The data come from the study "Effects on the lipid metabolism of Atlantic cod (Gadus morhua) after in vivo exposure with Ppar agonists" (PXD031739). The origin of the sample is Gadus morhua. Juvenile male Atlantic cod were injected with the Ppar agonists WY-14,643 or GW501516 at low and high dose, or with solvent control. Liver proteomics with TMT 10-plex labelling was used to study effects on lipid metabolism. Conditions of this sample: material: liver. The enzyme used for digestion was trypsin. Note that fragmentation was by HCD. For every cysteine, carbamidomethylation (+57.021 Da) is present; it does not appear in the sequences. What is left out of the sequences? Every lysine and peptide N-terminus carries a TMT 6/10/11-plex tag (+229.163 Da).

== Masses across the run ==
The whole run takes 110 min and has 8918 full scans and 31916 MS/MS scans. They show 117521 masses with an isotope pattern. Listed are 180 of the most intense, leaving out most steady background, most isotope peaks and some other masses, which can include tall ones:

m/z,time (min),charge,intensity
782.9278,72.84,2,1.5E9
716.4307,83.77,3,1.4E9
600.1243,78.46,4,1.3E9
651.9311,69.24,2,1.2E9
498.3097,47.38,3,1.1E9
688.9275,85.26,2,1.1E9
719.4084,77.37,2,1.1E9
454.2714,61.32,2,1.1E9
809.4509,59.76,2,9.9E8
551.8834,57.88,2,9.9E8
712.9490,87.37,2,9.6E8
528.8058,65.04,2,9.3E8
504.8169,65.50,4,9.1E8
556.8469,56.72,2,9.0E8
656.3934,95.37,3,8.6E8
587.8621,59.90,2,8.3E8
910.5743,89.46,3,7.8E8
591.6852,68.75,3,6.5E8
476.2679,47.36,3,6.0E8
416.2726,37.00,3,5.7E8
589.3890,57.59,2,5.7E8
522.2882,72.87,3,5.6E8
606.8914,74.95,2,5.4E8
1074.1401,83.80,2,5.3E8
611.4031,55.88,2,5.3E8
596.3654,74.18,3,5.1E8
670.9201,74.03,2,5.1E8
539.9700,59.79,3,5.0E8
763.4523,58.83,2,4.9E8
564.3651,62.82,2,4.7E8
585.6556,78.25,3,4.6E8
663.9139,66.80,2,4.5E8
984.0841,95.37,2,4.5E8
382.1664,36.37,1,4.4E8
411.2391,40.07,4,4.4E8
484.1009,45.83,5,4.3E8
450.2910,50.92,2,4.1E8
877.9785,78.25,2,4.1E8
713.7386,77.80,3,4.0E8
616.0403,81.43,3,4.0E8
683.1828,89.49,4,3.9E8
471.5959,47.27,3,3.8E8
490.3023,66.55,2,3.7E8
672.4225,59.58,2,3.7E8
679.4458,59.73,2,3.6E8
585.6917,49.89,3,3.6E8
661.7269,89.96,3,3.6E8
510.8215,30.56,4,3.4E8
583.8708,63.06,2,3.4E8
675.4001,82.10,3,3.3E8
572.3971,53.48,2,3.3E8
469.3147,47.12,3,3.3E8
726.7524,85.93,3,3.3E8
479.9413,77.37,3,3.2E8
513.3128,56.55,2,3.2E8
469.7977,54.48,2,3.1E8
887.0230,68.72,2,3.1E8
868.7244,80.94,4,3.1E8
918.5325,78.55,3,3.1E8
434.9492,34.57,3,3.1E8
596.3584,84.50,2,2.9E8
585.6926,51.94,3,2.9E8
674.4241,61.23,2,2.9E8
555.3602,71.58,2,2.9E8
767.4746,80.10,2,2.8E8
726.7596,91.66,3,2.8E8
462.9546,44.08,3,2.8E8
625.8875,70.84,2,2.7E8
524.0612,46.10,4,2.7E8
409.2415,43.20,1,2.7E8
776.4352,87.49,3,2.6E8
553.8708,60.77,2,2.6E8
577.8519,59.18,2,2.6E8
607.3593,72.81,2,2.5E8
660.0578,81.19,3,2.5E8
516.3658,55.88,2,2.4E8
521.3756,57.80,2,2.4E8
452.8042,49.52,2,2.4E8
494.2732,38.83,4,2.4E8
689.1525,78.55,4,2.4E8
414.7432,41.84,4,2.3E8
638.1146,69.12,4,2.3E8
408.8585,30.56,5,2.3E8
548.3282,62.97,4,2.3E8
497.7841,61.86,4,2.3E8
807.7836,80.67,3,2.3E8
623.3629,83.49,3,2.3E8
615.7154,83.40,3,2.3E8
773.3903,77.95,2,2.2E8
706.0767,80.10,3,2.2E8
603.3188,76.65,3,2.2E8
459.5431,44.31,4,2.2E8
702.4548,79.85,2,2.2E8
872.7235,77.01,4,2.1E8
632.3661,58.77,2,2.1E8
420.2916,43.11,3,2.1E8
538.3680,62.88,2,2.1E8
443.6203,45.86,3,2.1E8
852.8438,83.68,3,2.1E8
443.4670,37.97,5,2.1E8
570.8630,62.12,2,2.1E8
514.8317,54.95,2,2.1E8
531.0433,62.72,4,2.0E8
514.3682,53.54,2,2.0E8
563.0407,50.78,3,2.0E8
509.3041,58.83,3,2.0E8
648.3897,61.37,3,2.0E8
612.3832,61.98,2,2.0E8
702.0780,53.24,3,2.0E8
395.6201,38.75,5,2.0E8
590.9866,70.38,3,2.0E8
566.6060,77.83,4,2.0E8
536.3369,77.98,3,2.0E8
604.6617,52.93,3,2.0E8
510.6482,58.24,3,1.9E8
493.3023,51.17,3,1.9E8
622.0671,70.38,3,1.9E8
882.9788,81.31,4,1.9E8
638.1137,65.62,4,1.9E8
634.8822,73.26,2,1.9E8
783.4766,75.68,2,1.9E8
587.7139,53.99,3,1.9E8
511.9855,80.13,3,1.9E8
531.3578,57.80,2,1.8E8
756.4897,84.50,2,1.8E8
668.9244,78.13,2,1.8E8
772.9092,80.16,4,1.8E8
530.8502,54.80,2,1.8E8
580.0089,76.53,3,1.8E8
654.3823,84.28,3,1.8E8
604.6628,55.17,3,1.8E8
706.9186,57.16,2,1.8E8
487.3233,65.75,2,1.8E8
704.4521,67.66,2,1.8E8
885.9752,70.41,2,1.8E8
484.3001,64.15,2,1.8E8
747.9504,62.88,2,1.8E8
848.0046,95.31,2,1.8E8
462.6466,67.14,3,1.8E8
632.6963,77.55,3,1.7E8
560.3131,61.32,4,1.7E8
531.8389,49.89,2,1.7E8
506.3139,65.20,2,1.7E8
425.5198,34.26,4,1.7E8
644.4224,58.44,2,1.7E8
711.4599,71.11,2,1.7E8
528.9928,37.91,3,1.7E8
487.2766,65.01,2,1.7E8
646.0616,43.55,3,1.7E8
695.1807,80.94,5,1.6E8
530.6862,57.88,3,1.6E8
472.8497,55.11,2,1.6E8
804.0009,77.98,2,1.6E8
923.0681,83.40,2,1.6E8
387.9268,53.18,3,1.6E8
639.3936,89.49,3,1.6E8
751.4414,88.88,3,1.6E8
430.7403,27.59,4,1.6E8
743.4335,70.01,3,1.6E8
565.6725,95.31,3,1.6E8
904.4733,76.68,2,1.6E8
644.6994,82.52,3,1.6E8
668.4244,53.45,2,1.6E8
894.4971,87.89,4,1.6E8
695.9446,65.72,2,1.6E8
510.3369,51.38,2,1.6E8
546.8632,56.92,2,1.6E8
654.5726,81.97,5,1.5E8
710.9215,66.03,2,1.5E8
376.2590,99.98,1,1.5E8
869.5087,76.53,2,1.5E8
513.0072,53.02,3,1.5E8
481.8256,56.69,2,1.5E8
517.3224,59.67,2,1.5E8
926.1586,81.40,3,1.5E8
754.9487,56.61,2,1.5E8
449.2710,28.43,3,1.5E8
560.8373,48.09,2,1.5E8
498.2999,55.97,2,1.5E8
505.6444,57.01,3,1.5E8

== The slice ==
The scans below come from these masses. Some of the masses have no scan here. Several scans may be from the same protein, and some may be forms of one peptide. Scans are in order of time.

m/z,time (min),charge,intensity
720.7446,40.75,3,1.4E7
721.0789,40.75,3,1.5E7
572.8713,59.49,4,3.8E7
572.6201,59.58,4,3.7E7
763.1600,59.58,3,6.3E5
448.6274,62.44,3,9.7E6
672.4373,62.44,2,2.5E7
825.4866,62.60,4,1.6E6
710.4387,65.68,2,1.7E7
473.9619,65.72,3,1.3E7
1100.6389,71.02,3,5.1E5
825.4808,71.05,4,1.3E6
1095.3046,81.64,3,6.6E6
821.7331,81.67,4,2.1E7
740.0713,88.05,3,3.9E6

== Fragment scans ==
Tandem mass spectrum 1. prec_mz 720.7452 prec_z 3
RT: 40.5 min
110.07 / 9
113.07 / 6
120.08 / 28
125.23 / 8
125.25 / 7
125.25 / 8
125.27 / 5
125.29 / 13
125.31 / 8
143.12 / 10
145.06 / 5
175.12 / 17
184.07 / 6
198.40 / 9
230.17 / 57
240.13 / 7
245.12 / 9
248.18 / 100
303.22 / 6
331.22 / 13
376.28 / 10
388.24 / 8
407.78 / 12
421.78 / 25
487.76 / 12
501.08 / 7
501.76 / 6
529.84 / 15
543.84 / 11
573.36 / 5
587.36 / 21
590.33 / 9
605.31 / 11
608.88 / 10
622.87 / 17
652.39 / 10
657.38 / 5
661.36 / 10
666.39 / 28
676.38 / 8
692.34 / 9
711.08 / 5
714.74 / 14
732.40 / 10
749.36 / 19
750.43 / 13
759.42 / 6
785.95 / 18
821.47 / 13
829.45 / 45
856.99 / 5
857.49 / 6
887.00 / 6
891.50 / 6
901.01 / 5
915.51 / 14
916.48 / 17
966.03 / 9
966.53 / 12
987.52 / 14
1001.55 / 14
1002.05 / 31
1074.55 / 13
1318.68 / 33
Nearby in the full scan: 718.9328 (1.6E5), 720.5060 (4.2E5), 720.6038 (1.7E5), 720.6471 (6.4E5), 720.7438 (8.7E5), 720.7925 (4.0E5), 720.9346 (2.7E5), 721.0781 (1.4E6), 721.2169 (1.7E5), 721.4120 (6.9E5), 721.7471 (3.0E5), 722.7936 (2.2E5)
Peptide: TGPKPFSASPAAAASVSR
Chance of being right: 99%
Alternative assignments: none
Annotation: 120.08 is immonium F, 175.12 is y1, 230.17 is whole tag, 240.13 is internal PAA, 245.12 is y2-NH3, 303.22 is a1, 331.22 is b1, 388.24 is b2, 421.78 is b4^2+, 543.84 is b6^2+, 587.36 is b7^2+, 590.33 is y6, 622.87 is b8^2+, 657.38 is b9-H2O^2+, 661.36 is y7, 666.39 is b9^2+, 714.74 is p-H2O^3+, 732.40 is y8, 750.43 is b11^2+, 785.95 is b12^2+, 821.47 is b13^2+, 829.45 is y9, 856.99 is b14^2+, 857.49 is b14^2+ iso1, 887.00 is y16^2+, 891.50 is b15-H2O^2+, 915.51 is y17^2+, 916.48 is y10, 987.52 is y11, 1074.55 is y12, 1318.68 is y14

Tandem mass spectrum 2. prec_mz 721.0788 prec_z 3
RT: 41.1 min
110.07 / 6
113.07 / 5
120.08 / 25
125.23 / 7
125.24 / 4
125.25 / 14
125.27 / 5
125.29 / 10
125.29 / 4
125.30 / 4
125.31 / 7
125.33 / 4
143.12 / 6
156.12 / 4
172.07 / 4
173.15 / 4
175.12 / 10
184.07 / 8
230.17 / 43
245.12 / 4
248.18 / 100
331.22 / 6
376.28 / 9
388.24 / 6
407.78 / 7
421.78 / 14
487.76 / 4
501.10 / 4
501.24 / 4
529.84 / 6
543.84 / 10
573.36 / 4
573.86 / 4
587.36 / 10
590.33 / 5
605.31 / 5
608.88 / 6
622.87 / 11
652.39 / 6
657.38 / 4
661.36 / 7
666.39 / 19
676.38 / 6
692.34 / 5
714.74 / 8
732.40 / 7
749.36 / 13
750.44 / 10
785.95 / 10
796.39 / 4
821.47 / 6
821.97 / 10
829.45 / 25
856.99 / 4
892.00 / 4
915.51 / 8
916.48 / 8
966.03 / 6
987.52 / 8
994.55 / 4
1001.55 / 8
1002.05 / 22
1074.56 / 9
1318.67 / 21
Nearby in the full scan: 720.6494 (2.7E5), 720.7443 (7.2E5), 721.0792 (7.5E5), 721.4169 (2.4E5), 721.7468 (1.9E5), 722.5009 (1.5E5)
Peptide: TGPKPFSASPAAAASVSR via the M+1 peak
Chance of being right: 99%
Alternative assignments: none
Annotation: 120.08 is immonium F, 175.12 is y1, 230.17 is whole tag, 245.12 is y2-NH3, 331.22 is b1, 388.24 is b2, 421.78 is b4^2+, 543.84 is b6^2+, 587.36 is b7^2+, 590.33 is y6, 622.87 is b8^2+, 657.38 is b9-H2O^2+, 661.36 is y7, 666.39 is b9^2+, 714.74 is p-H2O^3+, 732.40 is y8, 750.44 is b11^2+, 785.95 is b12^2+, 821.47 is b13^2+, 821.97 is b13^2+ iso1, 829.45 is y9, 856.99 is b14^2+, 892.00 is b15-NH3^2+, 915.51 is y17^2+, 916.48 is y10, 987.52 is y11, 1074.56 is y12, 1318.67 is y14

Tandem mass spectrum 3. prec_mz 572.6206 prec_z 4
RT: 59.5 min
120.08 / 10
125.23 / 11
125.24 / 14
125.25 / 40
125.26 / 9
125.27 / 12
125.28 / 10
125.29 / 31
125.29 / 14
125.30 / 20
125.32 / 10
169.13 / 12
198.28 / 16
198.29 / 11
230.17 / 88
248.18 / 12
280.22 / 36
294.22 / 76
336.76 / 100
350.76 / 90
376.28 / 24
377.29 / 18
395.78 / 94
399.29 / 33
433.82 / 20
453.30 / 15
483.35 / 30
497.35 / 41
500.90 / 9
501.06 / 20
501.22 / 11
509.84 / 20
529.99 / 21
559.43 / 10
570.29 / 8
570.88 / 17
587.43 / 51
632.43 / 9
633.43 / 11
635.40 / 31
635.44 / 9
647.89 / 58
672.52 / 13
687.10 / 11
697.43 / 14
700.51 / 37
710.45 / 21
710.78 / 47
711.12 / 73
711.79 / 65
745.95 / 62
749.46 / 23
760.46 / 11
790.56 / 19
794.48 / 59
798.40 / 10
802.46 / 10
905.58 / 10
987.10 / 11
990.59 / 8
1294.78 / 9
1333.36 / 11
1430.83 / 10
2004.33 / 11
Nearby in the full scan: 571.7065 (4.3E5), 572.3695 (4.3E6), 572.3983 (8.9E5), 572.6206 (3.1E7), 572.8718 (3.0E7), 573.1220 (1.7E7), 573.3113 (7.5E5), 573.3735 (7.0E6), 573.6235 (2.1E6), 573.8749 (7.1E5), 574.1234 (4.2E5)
Peptide: KLPPVFELDGKK
Chance of being right: 99%
Alternative assignments: none
Annotation: 120.08 is immonium F, 230.17 is whole tag, 294.22 is b1^2+, 350.76 is b2^2+, 376.28 is y1, 395.78 is y3^2+, 399.29 is b3^2+, 453.30 is y4^2+, 497.35 is b5^2+, 509.84 is y5^2+, 529.99 is y10^3+, 559.43 is a1, 570.29 is internal PPVFE, 570.88 is b6^2+, 587.43 is b1, 635.40 is b7^2+, 647.89 is y7^2+, 672.52 is a2, 697.43 is y8^2+, 700.51 is b2, 745.95 is y9^2+, 749.46 is b9^2+, 790.56 is y3, 794.48 is y10^2+, 905.58 is y4, 1294.78 is y7

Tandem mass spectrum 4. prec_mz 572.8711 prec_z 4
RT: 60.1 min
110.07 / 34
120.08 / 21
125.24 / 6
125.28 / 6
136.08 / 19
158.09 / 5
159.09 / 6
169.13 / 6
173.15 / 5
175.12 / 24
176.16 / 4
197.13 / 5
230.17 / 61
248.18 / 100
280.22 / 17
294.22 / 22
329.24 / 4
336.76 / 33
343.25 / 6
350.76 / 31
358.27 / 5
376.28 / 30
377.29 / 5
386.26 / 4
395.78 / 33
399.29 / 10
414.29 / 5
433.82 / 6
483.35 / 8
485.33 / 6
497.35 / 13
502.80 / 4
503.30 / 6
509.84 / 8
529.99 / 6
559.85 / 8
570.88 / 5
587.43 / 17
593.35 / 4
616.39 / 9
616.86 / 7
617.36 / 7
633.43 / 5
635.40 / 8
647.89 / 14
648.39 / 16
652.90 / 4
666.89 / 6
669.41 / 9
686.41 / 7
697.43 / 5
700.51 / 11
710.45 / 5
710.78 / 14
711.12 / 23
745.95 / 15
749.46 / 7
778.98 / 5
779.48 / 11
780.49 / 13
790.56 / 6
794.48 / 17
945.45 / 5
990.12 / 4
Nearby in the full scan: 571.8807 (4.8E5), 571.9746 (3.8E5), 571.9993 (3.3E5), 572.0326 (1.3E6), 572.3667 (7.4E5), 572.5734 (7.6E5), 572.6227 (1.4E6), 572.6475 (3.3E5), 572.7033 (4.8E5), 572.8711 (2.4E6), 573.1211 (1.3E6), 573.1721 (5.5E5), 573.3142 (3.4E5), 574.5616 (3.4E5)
Peptide: KLPPVFELDGKK via the M+1 peak
Chance of being right: 99%
Alternative assignments: none
Annotation: 120.08 is immonium F, 230.17 is whole tag, 294.22 is b1^2+, 350.76 is b2^2+, 358.27 is y1-H2O, 376.28 is y1, 395.78 is y3^2+, 399.29 is b3^2+, 497.35 is b5^2+, 509.84 is y5^2+, 529.99 is y10^3+, 570.88 is b6^2+, 587.43 is b1, 635.40 is b7^2+, 647.89 is y7^2+, 648.39 is y7^2+ iso1, 697.43 is y8^2+, 700.51 is b2, 745.95 is y9^2+, 749.46 is b9^2+, 790.56 is y3, 794.48 is y10^2+

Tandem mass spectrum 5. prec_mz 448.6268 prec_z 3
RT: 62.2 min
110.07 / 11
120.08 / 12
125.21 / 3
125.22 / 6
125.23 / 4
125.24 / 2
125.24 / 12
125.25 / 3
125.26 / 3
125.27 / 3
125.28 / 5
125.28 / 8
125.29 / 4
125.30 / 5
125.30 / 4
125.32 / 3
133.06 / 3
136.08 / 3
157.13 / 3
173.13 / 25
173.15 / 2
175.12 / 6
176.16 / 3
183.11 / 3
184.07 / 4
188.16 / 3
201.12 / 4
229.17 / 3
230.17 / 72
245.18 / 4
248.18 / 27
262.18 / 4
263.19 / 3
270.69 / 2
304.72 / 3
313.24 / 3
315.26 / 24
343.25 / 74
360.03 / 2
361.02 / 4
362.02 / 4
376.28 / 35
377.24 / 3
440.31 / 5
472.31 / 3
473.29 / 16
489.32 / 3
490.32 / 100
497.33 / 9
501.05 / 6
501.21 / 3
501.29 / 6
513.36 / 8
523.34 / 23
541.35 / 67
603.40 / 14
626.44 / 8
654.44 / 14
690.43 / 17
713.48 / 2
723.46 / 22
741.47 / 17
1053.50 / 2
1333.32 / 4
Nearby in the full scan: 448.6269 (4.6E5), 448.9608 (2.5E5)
Peptide: IPTISINK
Chance of being right: 99%
Alternative assignments: none
Annotation: 173.13 is internal IS-CO, 183.11 is internal IS-H2O, 201.12 is internal IS, 230.17 is whole tag, 315.26 is a1, 343.25 is b1, 376.28 is y1, 440.31 is b2, 472.31 is y2-H2O, 473.29 is y2-NH3, 490.32 is y2, 513.36 is a3, 523.34 is b3-H2O, 541.35 is b3, 603.40 is y3, 626.44 is a4, 654.44 is b4, 690.43 is y4, 713.48 is a5, 723.46 is b5-H2O, 741.47 is b5

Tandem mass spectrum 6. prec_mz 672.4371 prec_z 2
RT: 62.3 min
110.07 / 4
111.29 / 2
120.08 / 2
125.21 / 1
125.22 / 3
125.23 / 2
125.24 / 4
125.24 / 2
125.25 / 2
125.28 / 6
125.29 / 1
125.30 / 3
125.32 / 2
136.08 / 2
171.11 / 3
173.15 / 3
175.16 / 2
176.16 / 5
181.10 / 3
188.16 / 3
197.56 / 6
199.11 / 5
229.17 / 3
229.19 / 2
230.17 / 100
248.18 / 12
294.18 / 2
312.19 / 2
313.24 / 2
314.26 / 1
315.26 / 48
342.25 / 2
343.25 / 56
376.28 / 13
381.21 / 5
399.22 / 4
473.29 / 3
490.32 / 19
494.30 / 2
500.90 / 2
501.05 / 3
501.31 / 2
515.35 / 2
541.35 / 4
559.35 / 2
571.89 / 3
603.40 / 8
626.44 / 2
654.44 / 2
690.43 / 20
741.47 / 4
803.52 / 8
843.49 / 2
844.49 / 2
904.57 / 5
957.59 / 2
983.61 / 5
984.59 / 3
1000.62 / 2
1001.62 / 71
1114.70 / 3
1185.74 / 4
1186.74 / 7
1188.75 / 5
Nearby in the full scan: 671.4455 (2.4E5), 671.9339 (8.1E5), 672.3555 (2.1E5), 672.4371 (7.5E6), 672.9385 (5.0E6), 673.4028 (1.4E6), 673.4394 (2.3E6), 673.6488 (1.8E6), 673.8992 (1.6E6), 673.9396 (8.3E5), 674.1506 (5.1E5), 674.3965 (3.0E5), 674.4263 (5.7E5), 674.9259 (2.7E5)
Same neutral mass as scan 5, in a different charge state and at about the same time. Recurring here: that scan's b1, b3, b4, b5, y1, y2, y3 and y4.
Peptide: IPTISINK
Chance of being right: 99%
Alternative assignments: none
Annotation: 171.11 is internal PT-CO, 181.10 is internal PT-H2O, 199.11 is internal PT, 230.17 is whole tag, 294.18 is internal PTI-H2O, 312.19 is internal PTI, 315.26 is a1, 343.25 is b1, 376.28 is y1, 399.22 is internal PTIS, 473.29 is y2-NH3, 490.32 is y2, 501.31 is y7^2+, 541.35 is b3, 603.40 is y3, 626.44 is a4, 654.44 is b4, 690.43 is y4, 741.47 is b5, 803.52 is y5, 904.57 is y6, 983.61 is y7-H2O, 984.59 is y7-NH3, 1001.62 is y7

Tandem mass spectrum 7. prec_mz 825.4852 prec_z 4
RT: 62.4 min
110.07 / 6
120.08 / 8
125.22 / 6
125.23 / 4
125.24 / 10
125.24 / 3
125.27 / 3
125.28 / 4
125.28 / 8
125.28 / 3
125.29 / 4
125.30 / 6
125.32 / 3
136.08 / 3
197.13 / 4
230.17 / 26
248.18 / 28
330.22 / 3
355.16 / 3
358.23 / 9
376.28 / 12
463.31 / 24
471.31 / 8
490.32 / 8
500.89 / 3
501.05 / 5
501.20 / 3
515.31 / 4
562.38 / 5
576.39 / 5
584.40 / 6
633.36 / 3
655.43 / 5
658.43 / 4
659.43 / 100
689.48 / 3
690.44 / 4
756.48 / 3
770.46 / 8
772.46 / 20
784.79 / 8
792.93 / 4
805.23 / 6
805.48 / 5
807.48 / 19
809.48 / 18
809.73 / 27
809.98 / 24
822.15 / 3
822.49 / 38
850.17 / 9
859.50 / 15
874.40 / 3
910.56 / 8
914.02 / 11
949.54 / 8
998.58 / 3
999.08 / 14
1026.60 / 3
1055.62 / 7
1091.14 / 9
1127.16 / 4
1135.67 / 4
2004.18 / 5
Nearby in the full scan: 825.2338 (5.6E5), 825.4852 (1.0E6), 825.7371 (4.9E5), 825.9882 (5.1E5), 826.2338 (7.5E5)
Peptide: QLLATASGSQKPADAVLAAM(+15.99)LQPVSK
Chance of being right: 90%
Alternative assignments: none
Annotation: 197.13 is internal PV, 230.17 is whole tag, 330.22 is y4^2+, 355.16 is internal PADA, 358.23 is b1, 376.28 is y1, 463.31 is y2, 471.31 is b2, 562.38 is y3, 584.40 is b3, 655.43 is b4, 659.43 is y4, 756.48 is b5, 770.46 is y5-NH3, 772.46 is b11^2+, 809.48 is p-CH4SO^4+, 809.73 is p-CH4SO^4+ iso1, 809.98 is p-CH4SO^4+ iso2, 914.02 is b14^2+, 949.54 is b15^2+, 999.08 is b16^2+, 1055.62 is b17^2+, 1091.14 is b18^2+

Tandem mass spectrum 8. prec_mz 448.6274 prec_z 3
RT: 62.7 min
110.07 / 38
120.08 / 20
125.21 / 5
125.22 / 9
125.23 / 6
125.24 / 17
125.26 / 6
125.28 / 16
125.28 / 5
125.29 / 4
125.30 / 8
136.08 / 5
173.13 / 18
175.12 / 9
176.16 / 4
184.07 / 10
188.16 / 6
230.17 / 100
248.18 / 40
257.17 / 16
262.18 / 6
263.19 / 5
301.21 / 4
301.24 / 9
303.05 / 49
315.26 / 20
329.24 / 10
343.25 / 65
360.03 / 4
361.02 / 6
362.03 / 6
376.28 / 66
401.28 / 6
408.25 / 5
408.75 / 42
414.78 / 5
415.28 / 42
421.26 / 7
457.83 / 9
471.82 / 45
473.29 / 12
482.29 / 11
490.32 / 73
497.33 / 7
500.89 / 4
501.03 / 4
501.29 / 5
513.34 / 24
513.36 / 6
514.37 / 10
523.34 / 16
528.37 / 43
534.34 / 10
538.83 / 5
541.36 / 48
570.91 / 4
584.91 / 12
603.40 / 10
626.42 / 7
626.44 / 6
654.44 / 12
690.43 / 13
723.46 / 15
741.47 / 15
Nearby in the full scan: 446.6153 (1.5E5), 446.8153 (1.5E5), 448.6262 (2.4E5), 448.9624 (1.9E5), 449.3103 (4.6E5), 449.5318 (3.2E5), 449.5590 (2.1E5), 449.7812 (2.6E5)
Same neutral mass as scan 6, at another charge and at about the same time. The peaks in common include that scan's b1, b3, b4, b5, y1, y2, y3 and y4.
Peptide: IPTISINK
Chance of being right: 99%
Alternative assignments: none
Annotation: 230.17 is whole tag, 315.26 is a1, 343.25 is b1, 376.28 is y1, 473.29 is y2-NH3, 490.32 is y2, 513.36 is a3, 523.34 is b3-H2O, 541.36 is b3, 603.40 is y3, 626.44 is a4, 654.44 is b4, 690.43 is y4, 723.46 is b5-H2O, 741.47 is b5

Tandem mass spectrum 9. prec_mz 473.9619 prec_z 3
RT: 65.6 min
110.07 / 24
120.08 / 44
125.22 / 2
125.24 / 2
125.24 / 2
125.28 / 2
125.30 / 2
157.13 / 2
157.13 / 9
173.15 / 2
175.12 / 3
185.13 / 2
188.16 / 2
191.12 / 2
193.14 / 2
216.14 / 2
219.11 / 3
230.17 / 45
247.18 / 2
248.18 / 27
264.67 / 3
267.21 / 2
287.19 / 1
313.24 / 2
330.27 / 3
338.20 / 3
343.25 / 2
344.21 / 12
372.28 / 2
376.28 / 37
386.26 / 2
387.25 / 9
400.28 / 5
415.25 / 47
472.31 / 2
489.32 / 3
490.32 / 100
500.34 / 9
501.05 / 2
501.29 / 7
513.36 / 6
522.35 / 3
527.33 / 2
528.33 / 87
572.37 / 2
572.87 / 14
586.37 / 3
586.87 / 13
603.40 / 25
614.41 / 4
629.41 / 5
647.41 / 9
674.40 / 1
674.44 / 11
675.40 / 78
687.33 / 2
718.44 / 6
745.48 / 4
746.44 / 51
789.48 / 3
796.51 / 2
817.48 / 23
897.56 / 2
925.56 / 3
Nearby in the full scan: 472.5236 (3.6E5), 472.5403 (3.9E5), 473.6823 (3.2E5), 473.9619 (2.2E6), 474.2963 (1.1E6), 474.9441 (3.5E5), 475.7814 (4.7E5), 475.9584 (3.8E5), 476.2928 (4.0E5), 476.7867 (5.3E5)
Peptide: NALFAAINK
Chance of being right: 99%
Alternative assignments: none
Annotation: 120.08 is immonium F, 157.13 is internal AL-CO, 185.13 is internal AL, 191.12 is internal FA-CO, 219.11 is internal FA, 230.17 is whole tag, 344.21 is b1, 376.28 is y1, 387.25 is a2, 415.25 is b2, 472.31 is y2-H2O, 490.32 is y2, 500.34 is a3, 528.33 is b3, 586.37 is y3-NH3, 603.40 is y3, 647.41 is a4, 674.44 is y4, 675.40 is b4, 718.44 is a5, 745.48 is y5, 746.44 is b5, 789.48 is a6, 817.48 is b6

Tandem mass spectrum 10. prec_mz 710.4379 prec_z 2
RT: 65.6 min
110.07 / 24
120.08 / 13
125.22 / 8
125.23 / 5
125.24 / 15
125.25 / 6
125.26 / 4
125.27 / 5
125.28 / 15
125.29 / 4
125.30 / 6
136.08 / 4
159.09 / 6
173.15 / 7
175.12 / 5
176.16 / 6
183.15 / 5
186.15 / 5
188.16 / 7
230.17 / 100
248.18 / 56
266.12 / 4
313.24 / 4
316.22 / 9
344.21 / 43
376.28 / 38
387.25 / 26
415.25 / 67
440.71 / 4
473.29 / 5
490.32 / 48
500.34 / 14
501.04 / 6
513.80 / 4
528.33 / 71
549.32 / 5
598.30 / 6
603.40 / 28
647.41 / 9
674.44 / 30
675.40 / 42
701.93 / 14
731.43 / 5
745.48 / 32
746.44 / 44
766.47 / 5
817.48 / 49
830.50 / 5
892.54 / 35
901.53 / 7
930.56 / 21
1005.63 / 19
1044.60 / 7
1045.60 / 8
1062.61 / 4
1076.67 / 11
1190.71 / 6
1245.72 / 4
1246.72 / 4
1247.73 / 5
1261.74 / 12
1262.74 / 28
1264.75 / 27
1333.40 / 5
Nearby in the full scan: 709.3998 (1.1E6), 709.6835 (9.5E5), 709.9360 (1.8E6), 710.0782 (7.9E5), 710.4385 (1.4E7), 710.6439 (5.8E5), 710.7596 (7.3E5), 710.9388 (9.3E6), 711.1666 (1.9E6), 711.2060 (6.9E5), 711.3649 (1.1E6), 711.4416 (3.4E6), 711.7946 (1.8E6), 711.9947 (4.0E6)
Same neutral mass as scan 9, in a different charge state and at about the same time. The peaks in common include scan 9's b4, b5, b6, y1, y2, y3, y4 and y5.
Peptide: NALFAAINK
Chance of being right: 99%
Alternative assignments: none
Annotation: 120.08 is immonium F, 230.17 is whole tag, 316.22 is a1, 344.21 is b1, 376.28 is y1, 387.25 is a2, 415.25 is b2, 473.29 is y2-NH3, 490.32 is y2, 500.34 is a3, 528.33 is b3, 603.40 is y3, 647.41 is a4, 674.44 is y4, 675.40 is b4, 701.93 is p-NH3^2+, 745.48 is y5, 746.44 is b5, 817.48 is b6, 892.54 is y6, 930.56 is b7, 1005.63 is y7, 1044.60 is b8, 1076.67 is y8

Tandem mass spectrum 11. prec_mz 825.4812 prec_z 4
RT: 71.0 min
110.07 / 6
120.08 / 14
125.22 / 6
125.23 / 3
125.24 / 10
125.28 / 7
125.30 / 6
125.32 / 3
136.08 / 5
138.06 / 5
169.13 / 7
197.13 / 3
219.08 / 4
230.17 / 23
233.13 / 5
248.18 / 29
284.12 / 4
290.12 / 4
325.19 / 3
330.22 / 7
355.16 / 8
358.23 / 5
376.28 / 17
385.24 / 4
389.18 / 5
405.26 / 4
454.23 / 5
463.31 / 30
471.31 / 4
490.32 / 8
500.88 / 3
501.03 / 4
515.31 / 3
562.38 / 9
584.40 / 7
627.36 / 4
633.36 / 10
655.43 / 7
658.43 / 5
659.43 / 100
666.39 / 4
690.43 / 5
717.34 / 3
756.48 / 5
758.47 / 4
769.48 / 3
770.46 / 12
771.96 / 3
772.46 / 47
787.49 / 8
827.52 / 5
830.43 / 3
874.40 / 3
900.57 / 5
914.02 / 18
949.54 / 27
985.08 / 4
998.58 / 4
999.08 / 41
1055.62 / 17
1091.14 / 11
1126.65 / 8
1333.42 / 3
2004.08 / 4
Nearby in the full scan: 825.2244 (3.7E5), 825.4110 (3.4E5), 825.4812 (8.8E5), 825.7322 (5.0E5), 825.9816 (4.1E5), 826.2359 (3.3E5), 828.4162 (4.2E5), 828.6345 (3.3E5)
Same precursor as scan 7, but 9 min later. The peaks in common include that scan's b16^2+, b17^2+, b18^2+, y1, y2, y3, y4 and y4^2+.
Peptide: QLLATASGSQKPADAVLAAM(+15.99)LQPVSK
Chance of being right: 99%
Alternative assignments: none
Annotation: 169.13 is internal PV-CO, 197.13 is internal PV, 219.08 is internal AM(+15.99), 230.17 is whole tag, 284.12 is internal PAD, 290.12 is internal AAM(+15.99), 325.19 is internal QPV, 330.22 is y4^2+, 355.16 is internal PADA, 358.23 is b1, 376.28 is y1, 385.24 is y5-H2O^2+, 389.18 is internal M(+15.99)LQ, 454.23 is internal PADAV, 463.31 is y2, 471.31 is b2, 562.38 is y3, 584.40 is b3, 655.43 is b4, 659.43 is y4, 756.48 is b5, 769.48 is y5-H2O, 770.46 is y5-NH3, 772.46 is b11^2+, 787.49 is y5, 827.52 is b6, 900.57 is y6, 914.02 is b14^2+, 949.54 is b15^2+, 999.08 is b16^2+, 1055.62 is b17^2+, 1091.14 is b18^2+, 1126.65 is b19^2+

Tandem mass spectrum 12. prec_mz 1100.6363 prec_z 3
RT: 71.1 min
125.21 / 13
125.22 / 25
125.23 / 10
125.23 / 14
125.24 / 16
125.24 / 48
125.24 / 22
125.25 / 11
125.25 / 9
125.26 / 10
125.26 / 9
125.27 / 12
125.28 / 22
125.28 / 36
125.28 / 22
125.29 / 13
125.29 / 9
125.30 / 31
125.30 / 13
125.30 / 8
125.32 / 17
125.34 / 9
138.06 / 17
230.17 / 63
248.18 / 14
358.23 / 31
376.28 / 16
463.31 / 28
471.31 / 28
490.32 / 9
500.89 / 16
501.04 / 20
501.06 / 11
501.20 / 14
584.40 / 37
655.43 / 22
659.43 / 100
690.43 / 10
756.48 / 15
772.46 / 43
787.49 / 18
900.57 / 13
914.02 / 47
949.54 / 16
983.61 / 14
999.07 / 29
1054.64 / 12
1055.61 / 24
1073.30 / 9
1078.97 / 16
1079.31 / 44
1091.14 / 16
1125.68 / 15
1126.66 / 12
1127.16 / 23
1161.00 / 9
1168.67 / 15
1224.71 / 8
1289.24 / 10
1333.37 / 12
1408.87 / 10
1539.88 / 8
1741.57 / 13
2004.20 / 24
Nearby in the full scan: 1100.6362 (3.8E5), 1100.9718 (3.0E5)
Peptide: QLLATASGSQKPADAVLAAM(+15.99)LQPVSK via the M+1 peak
Chance of being right: 90%
Alternative assignments: none
Annotation: 230.17 is whole tag, 358.23 is b1, 376.28 is y1, 463.31 is y2, 471.31 is b2, 584.40 is b3, 655.43 is b4, 659.43 is y4, 756.48 is b5, 772.46 is b11^2+, 787.49 is y5, 900.57 is y6, 914.02 is b14^2+, 949.54 is b15^2+, 983.61 is y7-CH4SO, 999.07 is b16^2+, 1054.64 is y8-CH4SO, 1055.61 is b17^2+, 1078.97 is p-CH4SO^3+, 1079.31 is p-CH4SO^3+ iso1, 1091.14 is b18^2+, 1125.68 is y9-CH4SO, 1126.66 is b19^2+, 1127.16 is b19^2+ iso1, 1408.87 is y12-CH4SO

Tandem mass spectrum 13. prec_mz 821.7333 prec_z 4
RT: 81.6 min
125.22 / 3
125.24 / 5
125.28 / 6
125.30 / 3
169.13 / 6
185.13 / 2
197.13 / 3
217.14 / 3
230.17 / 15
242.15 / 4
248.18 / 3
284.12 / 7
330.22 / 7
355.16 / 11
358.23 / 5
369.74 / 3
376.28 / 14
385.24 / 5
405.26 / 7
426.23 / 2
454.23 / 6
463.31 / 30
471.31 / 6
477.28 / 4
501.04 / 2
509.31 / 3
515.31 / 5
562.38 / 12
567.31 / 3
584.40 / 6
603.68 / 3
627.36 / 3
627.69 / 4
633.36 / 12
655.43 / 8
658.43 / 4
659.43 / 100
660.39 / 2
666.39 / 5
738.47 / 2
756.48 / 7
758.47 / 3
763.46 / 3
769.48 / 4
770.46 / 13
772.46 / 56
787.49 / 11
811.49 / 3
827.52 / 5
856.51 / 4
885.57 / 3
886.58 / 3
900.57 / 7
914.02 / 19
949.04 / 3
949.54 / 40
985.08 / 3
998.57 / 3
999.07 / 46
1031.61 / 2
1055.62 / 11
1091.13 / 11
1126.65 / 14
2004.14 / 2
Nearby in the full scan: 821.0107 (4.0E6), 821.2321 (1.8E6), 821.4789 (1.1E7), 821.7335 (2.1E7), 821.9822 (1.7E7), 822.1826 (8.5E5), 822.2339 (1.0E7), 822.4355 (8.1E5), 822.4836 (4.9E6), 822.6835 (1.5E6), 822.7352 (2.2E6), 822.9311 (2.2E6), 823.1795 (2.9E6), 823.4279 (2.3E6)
Peptide: QLLATASGSQKPADAVLAAMLQPVSK via the M+1 peak
Chance of being right: 99%
Alternative assignments: none
Annotation: 169.13 is internal PV-CO, 185.13 is internal LA, 197.13 is internal PV, 230.17 is whole tag, 242.15 is internal LQ, 284.12 is internal PAD, 330.22 is y4^2+, 355.16 is internal PADA, 358.23 is b1, 376.28 is y1, 385.24 is y5-H2O^2+, 454.23 is internal PADAV, 463.31 is y2, 471.31 is b2, 562.38 is y3, 567.31 is internal PADAVL, 584.40 is b3, 655.43 is b4, 659.43 is y4, 738.47 is b5-H2O, 756.48 is b5, 763.46 is b11-H2O^2+, 769.48 is y5-H2O, 770.46 is y5-NH3, 772.46 is b11^2+, 787.49 is y5, 827.52 is b6, 856.51 is b13^2+, 900.57 is y6, 914.02 is b14^2+, 949.54 is b15^2+, 999.07 is b16^2+, 1031.61 is y7, 1055.62 is b17^2+, 1091.13 is b18^2+, 1126.65 is b19^2+

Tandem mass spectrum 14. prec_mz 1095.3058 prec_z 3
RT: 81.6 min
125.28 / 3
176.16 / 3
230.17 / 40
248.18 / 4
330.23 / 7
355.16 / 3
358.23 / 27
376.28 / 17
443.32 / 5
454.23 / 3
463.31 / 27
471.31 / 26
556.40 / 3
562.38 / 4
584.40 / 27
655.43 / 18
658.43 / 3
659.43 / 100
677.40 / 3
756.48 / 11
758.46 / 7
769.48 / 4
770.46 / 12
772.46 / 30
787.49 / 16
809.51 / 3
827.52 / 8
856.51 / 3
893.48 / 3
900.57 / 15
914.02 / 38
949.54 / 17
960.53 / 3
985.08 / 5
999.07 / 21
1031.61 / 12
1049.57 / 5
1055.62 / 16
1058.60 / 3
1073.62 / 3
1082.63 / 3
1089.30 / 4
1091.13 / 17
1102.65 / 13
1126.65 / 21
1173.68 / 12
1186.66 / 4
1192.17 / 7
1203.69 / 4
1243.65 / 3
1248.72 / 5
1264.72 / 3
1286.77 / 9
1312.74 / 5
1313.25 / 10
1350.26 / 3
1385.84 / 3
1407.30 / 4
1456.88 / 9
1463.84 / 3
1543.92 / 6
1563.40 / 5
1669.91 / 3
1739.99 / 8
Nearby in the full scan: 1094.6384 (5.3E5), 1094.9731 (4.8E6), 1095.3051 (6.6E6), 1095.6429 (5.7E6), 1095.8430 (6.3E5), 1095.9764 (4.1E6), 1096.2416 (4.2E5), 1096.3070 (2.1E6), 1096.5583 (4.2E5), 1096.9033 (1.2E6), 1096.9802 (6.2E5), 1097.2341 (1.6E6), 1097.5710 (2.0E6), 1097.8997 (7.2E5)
Peptide: QLLATASGSQKPADAVLAAMLQPVSK via the M+1 peak
Chance of being right: 99%
Alternative assignments: none
Annotation: 230.17 is whole tag, 330.23 is a1, 355.16 is internal PADA, 358.23 is b1, 376.28 is y1, 443.32 is a2, 454.23 is internal PADAV, 463.31 is y2, 471.31 is b2, 556.40 is a3, 562.38 is y3, 584.40 is b3, 655.43 is b4, 659.43 is y4, 756.48 is b5, 769.48 is y5-H2O, 770.46 is y5-NH3, 772.46 is b11^2+, 787.49 is y5, 809.51 is b6-H2O, 827.52 is b6, 856.51 is b13^2+, 900.57 is y6, 914.02 is b14^2+, 949.54 is b15^2+, 999.07 is b16^2+, 1031.61 is y7, 1055.62 is b17^2+, 1058.60 is b9, 1082.63 is b18-NH3^2+, 1089.30 is p-NH3^3+, 1091.13 is b18^2+, 1102.65 is y8, 1126.65 is b19^2+, 1173.68 is y9, 1186.66 is b10, 1192.17 is b20^2+, 1248.72 is b21^2+, 1286.77 is y10, 1312.74 is b22^2+, 1313.25 is b22^2+ iso1, 1350.26 is y23^2+, 1385.84 is y11, 1456.88 is y12, 1543.92 is b11, 1739.99 is y15

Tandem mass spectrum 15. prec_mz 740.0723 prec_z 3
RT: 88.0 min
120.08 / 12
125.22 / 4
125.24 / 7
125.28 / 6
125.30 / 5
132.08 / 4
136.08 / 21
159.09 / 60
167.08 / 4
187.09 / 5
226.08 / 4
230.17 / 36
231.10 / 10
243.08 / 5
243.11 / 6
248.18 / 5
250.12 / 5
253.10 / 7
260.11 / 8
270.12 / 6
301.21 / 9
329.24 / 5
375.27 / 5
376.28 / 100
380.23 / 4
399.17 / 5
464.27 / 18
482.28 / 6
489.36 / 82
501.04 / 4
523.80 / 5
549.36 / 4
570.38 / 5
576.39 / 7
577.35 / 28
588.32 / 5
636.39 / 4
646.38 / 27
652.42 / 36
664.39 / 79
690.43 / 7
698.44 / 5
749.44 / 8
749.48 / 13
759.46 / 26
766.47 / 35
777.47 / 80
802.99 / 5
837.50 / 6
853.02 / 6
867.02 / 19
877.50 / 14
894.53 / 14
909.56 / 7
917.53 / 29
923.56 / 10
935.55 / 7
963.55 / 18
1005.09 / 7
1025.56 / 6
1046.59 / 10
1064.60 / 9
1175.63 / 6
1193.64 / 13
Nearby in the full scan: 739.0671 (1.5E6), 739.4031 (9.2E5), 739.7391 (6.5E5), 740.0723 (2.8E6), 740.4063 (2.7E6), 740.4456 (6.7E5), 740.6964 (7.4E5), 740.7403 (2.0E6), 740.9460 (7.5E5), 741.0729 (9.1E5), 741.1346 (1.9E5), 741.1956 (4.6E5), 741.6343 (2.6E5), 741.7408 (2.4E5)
Peptide: AYLSIWTEMQNYIK
Chance of being right: 99%
Alternative assignments: none
Annotation: 136.08 is immonium Y, 159.09 is immonium W, 230.17 is whole tag, 231.10 is internal TE, 243.11 is internal QN, 260.11 is internal MQ, 301.21 is b1, 376.28 is y1, 464.27 is b2, 489.36 is y2, 549.36 is a3, 577.35 is b3, 636.39 is a4, 646.38 is b4-H2O, 652.42 is y3, 664.39 is b4, 749.44 is y4-NH3, 749.48 is a5, 759.46 is b5-H2O, 766.47 is y4, 777.47 is b5, 877.50 is y5-NH3, 894.53 is y5, 935.55 is a6, 963.55 is b6, 1025.56 is y6, 1046.59 is b7-H2O, 1064.60 is b7, 1175.63 is b8-H2O, 1193.64 is b8

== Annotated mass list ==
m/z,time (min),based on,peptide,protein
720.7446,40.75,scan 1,TGPKPFSASPAAAASVSR,cap1
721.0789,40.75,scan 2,TGPKPFSASPAAAASVSR via the M+1 peak,cap1
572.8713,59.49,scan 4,KLPPVFELDGKK via the M+1 peak,cap1
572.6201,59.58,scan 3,KLPPVFELDGKK,cap1
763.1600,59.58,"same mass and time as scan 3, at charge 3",KLPPVFELDGKK,cap1
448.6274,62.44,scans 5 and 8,IPTISINK,cap1
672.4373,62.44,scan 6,IPTISINK,cap1
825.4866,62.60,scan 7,QLLATASGSQKPADAVLAAM(+15.99)LQPVSK,cap1
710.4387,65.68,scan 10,NALFAAINK,cap1
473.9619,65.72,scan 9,NALFAAINK,cap1
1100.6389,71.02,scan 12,QLLATASGSQKPADAVLAAM(+15.99)LQPVSK via the M+1 peak,cap1
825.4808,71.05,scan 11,QLLATASGSQKPADAVLAAM(+15.99)LQPVSK,cap1
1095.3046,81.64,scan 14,QLLATASGSQKPADAVLAAMLQPVSK via the M+1 peak,cap1
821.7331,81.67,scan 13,QLLATASGSQKPADAVLAAMLQPVSK via the M+1 peak,cap1
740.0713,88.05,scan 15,AYLSIWTEMQNYIK,cap1

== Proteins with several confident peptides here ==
- Scans 1, 2, 3, 4, 5, 6, 7, 8, 9, 10, 11, 12, 13, 14 and 15: 6 peptides of Adenylyl cyclase-associated protein (cap1, A0A8C4ZMR7). These scans cover residues 82-107, 182-195, 254-262, 293-322 and 399-406 of its 469 residues.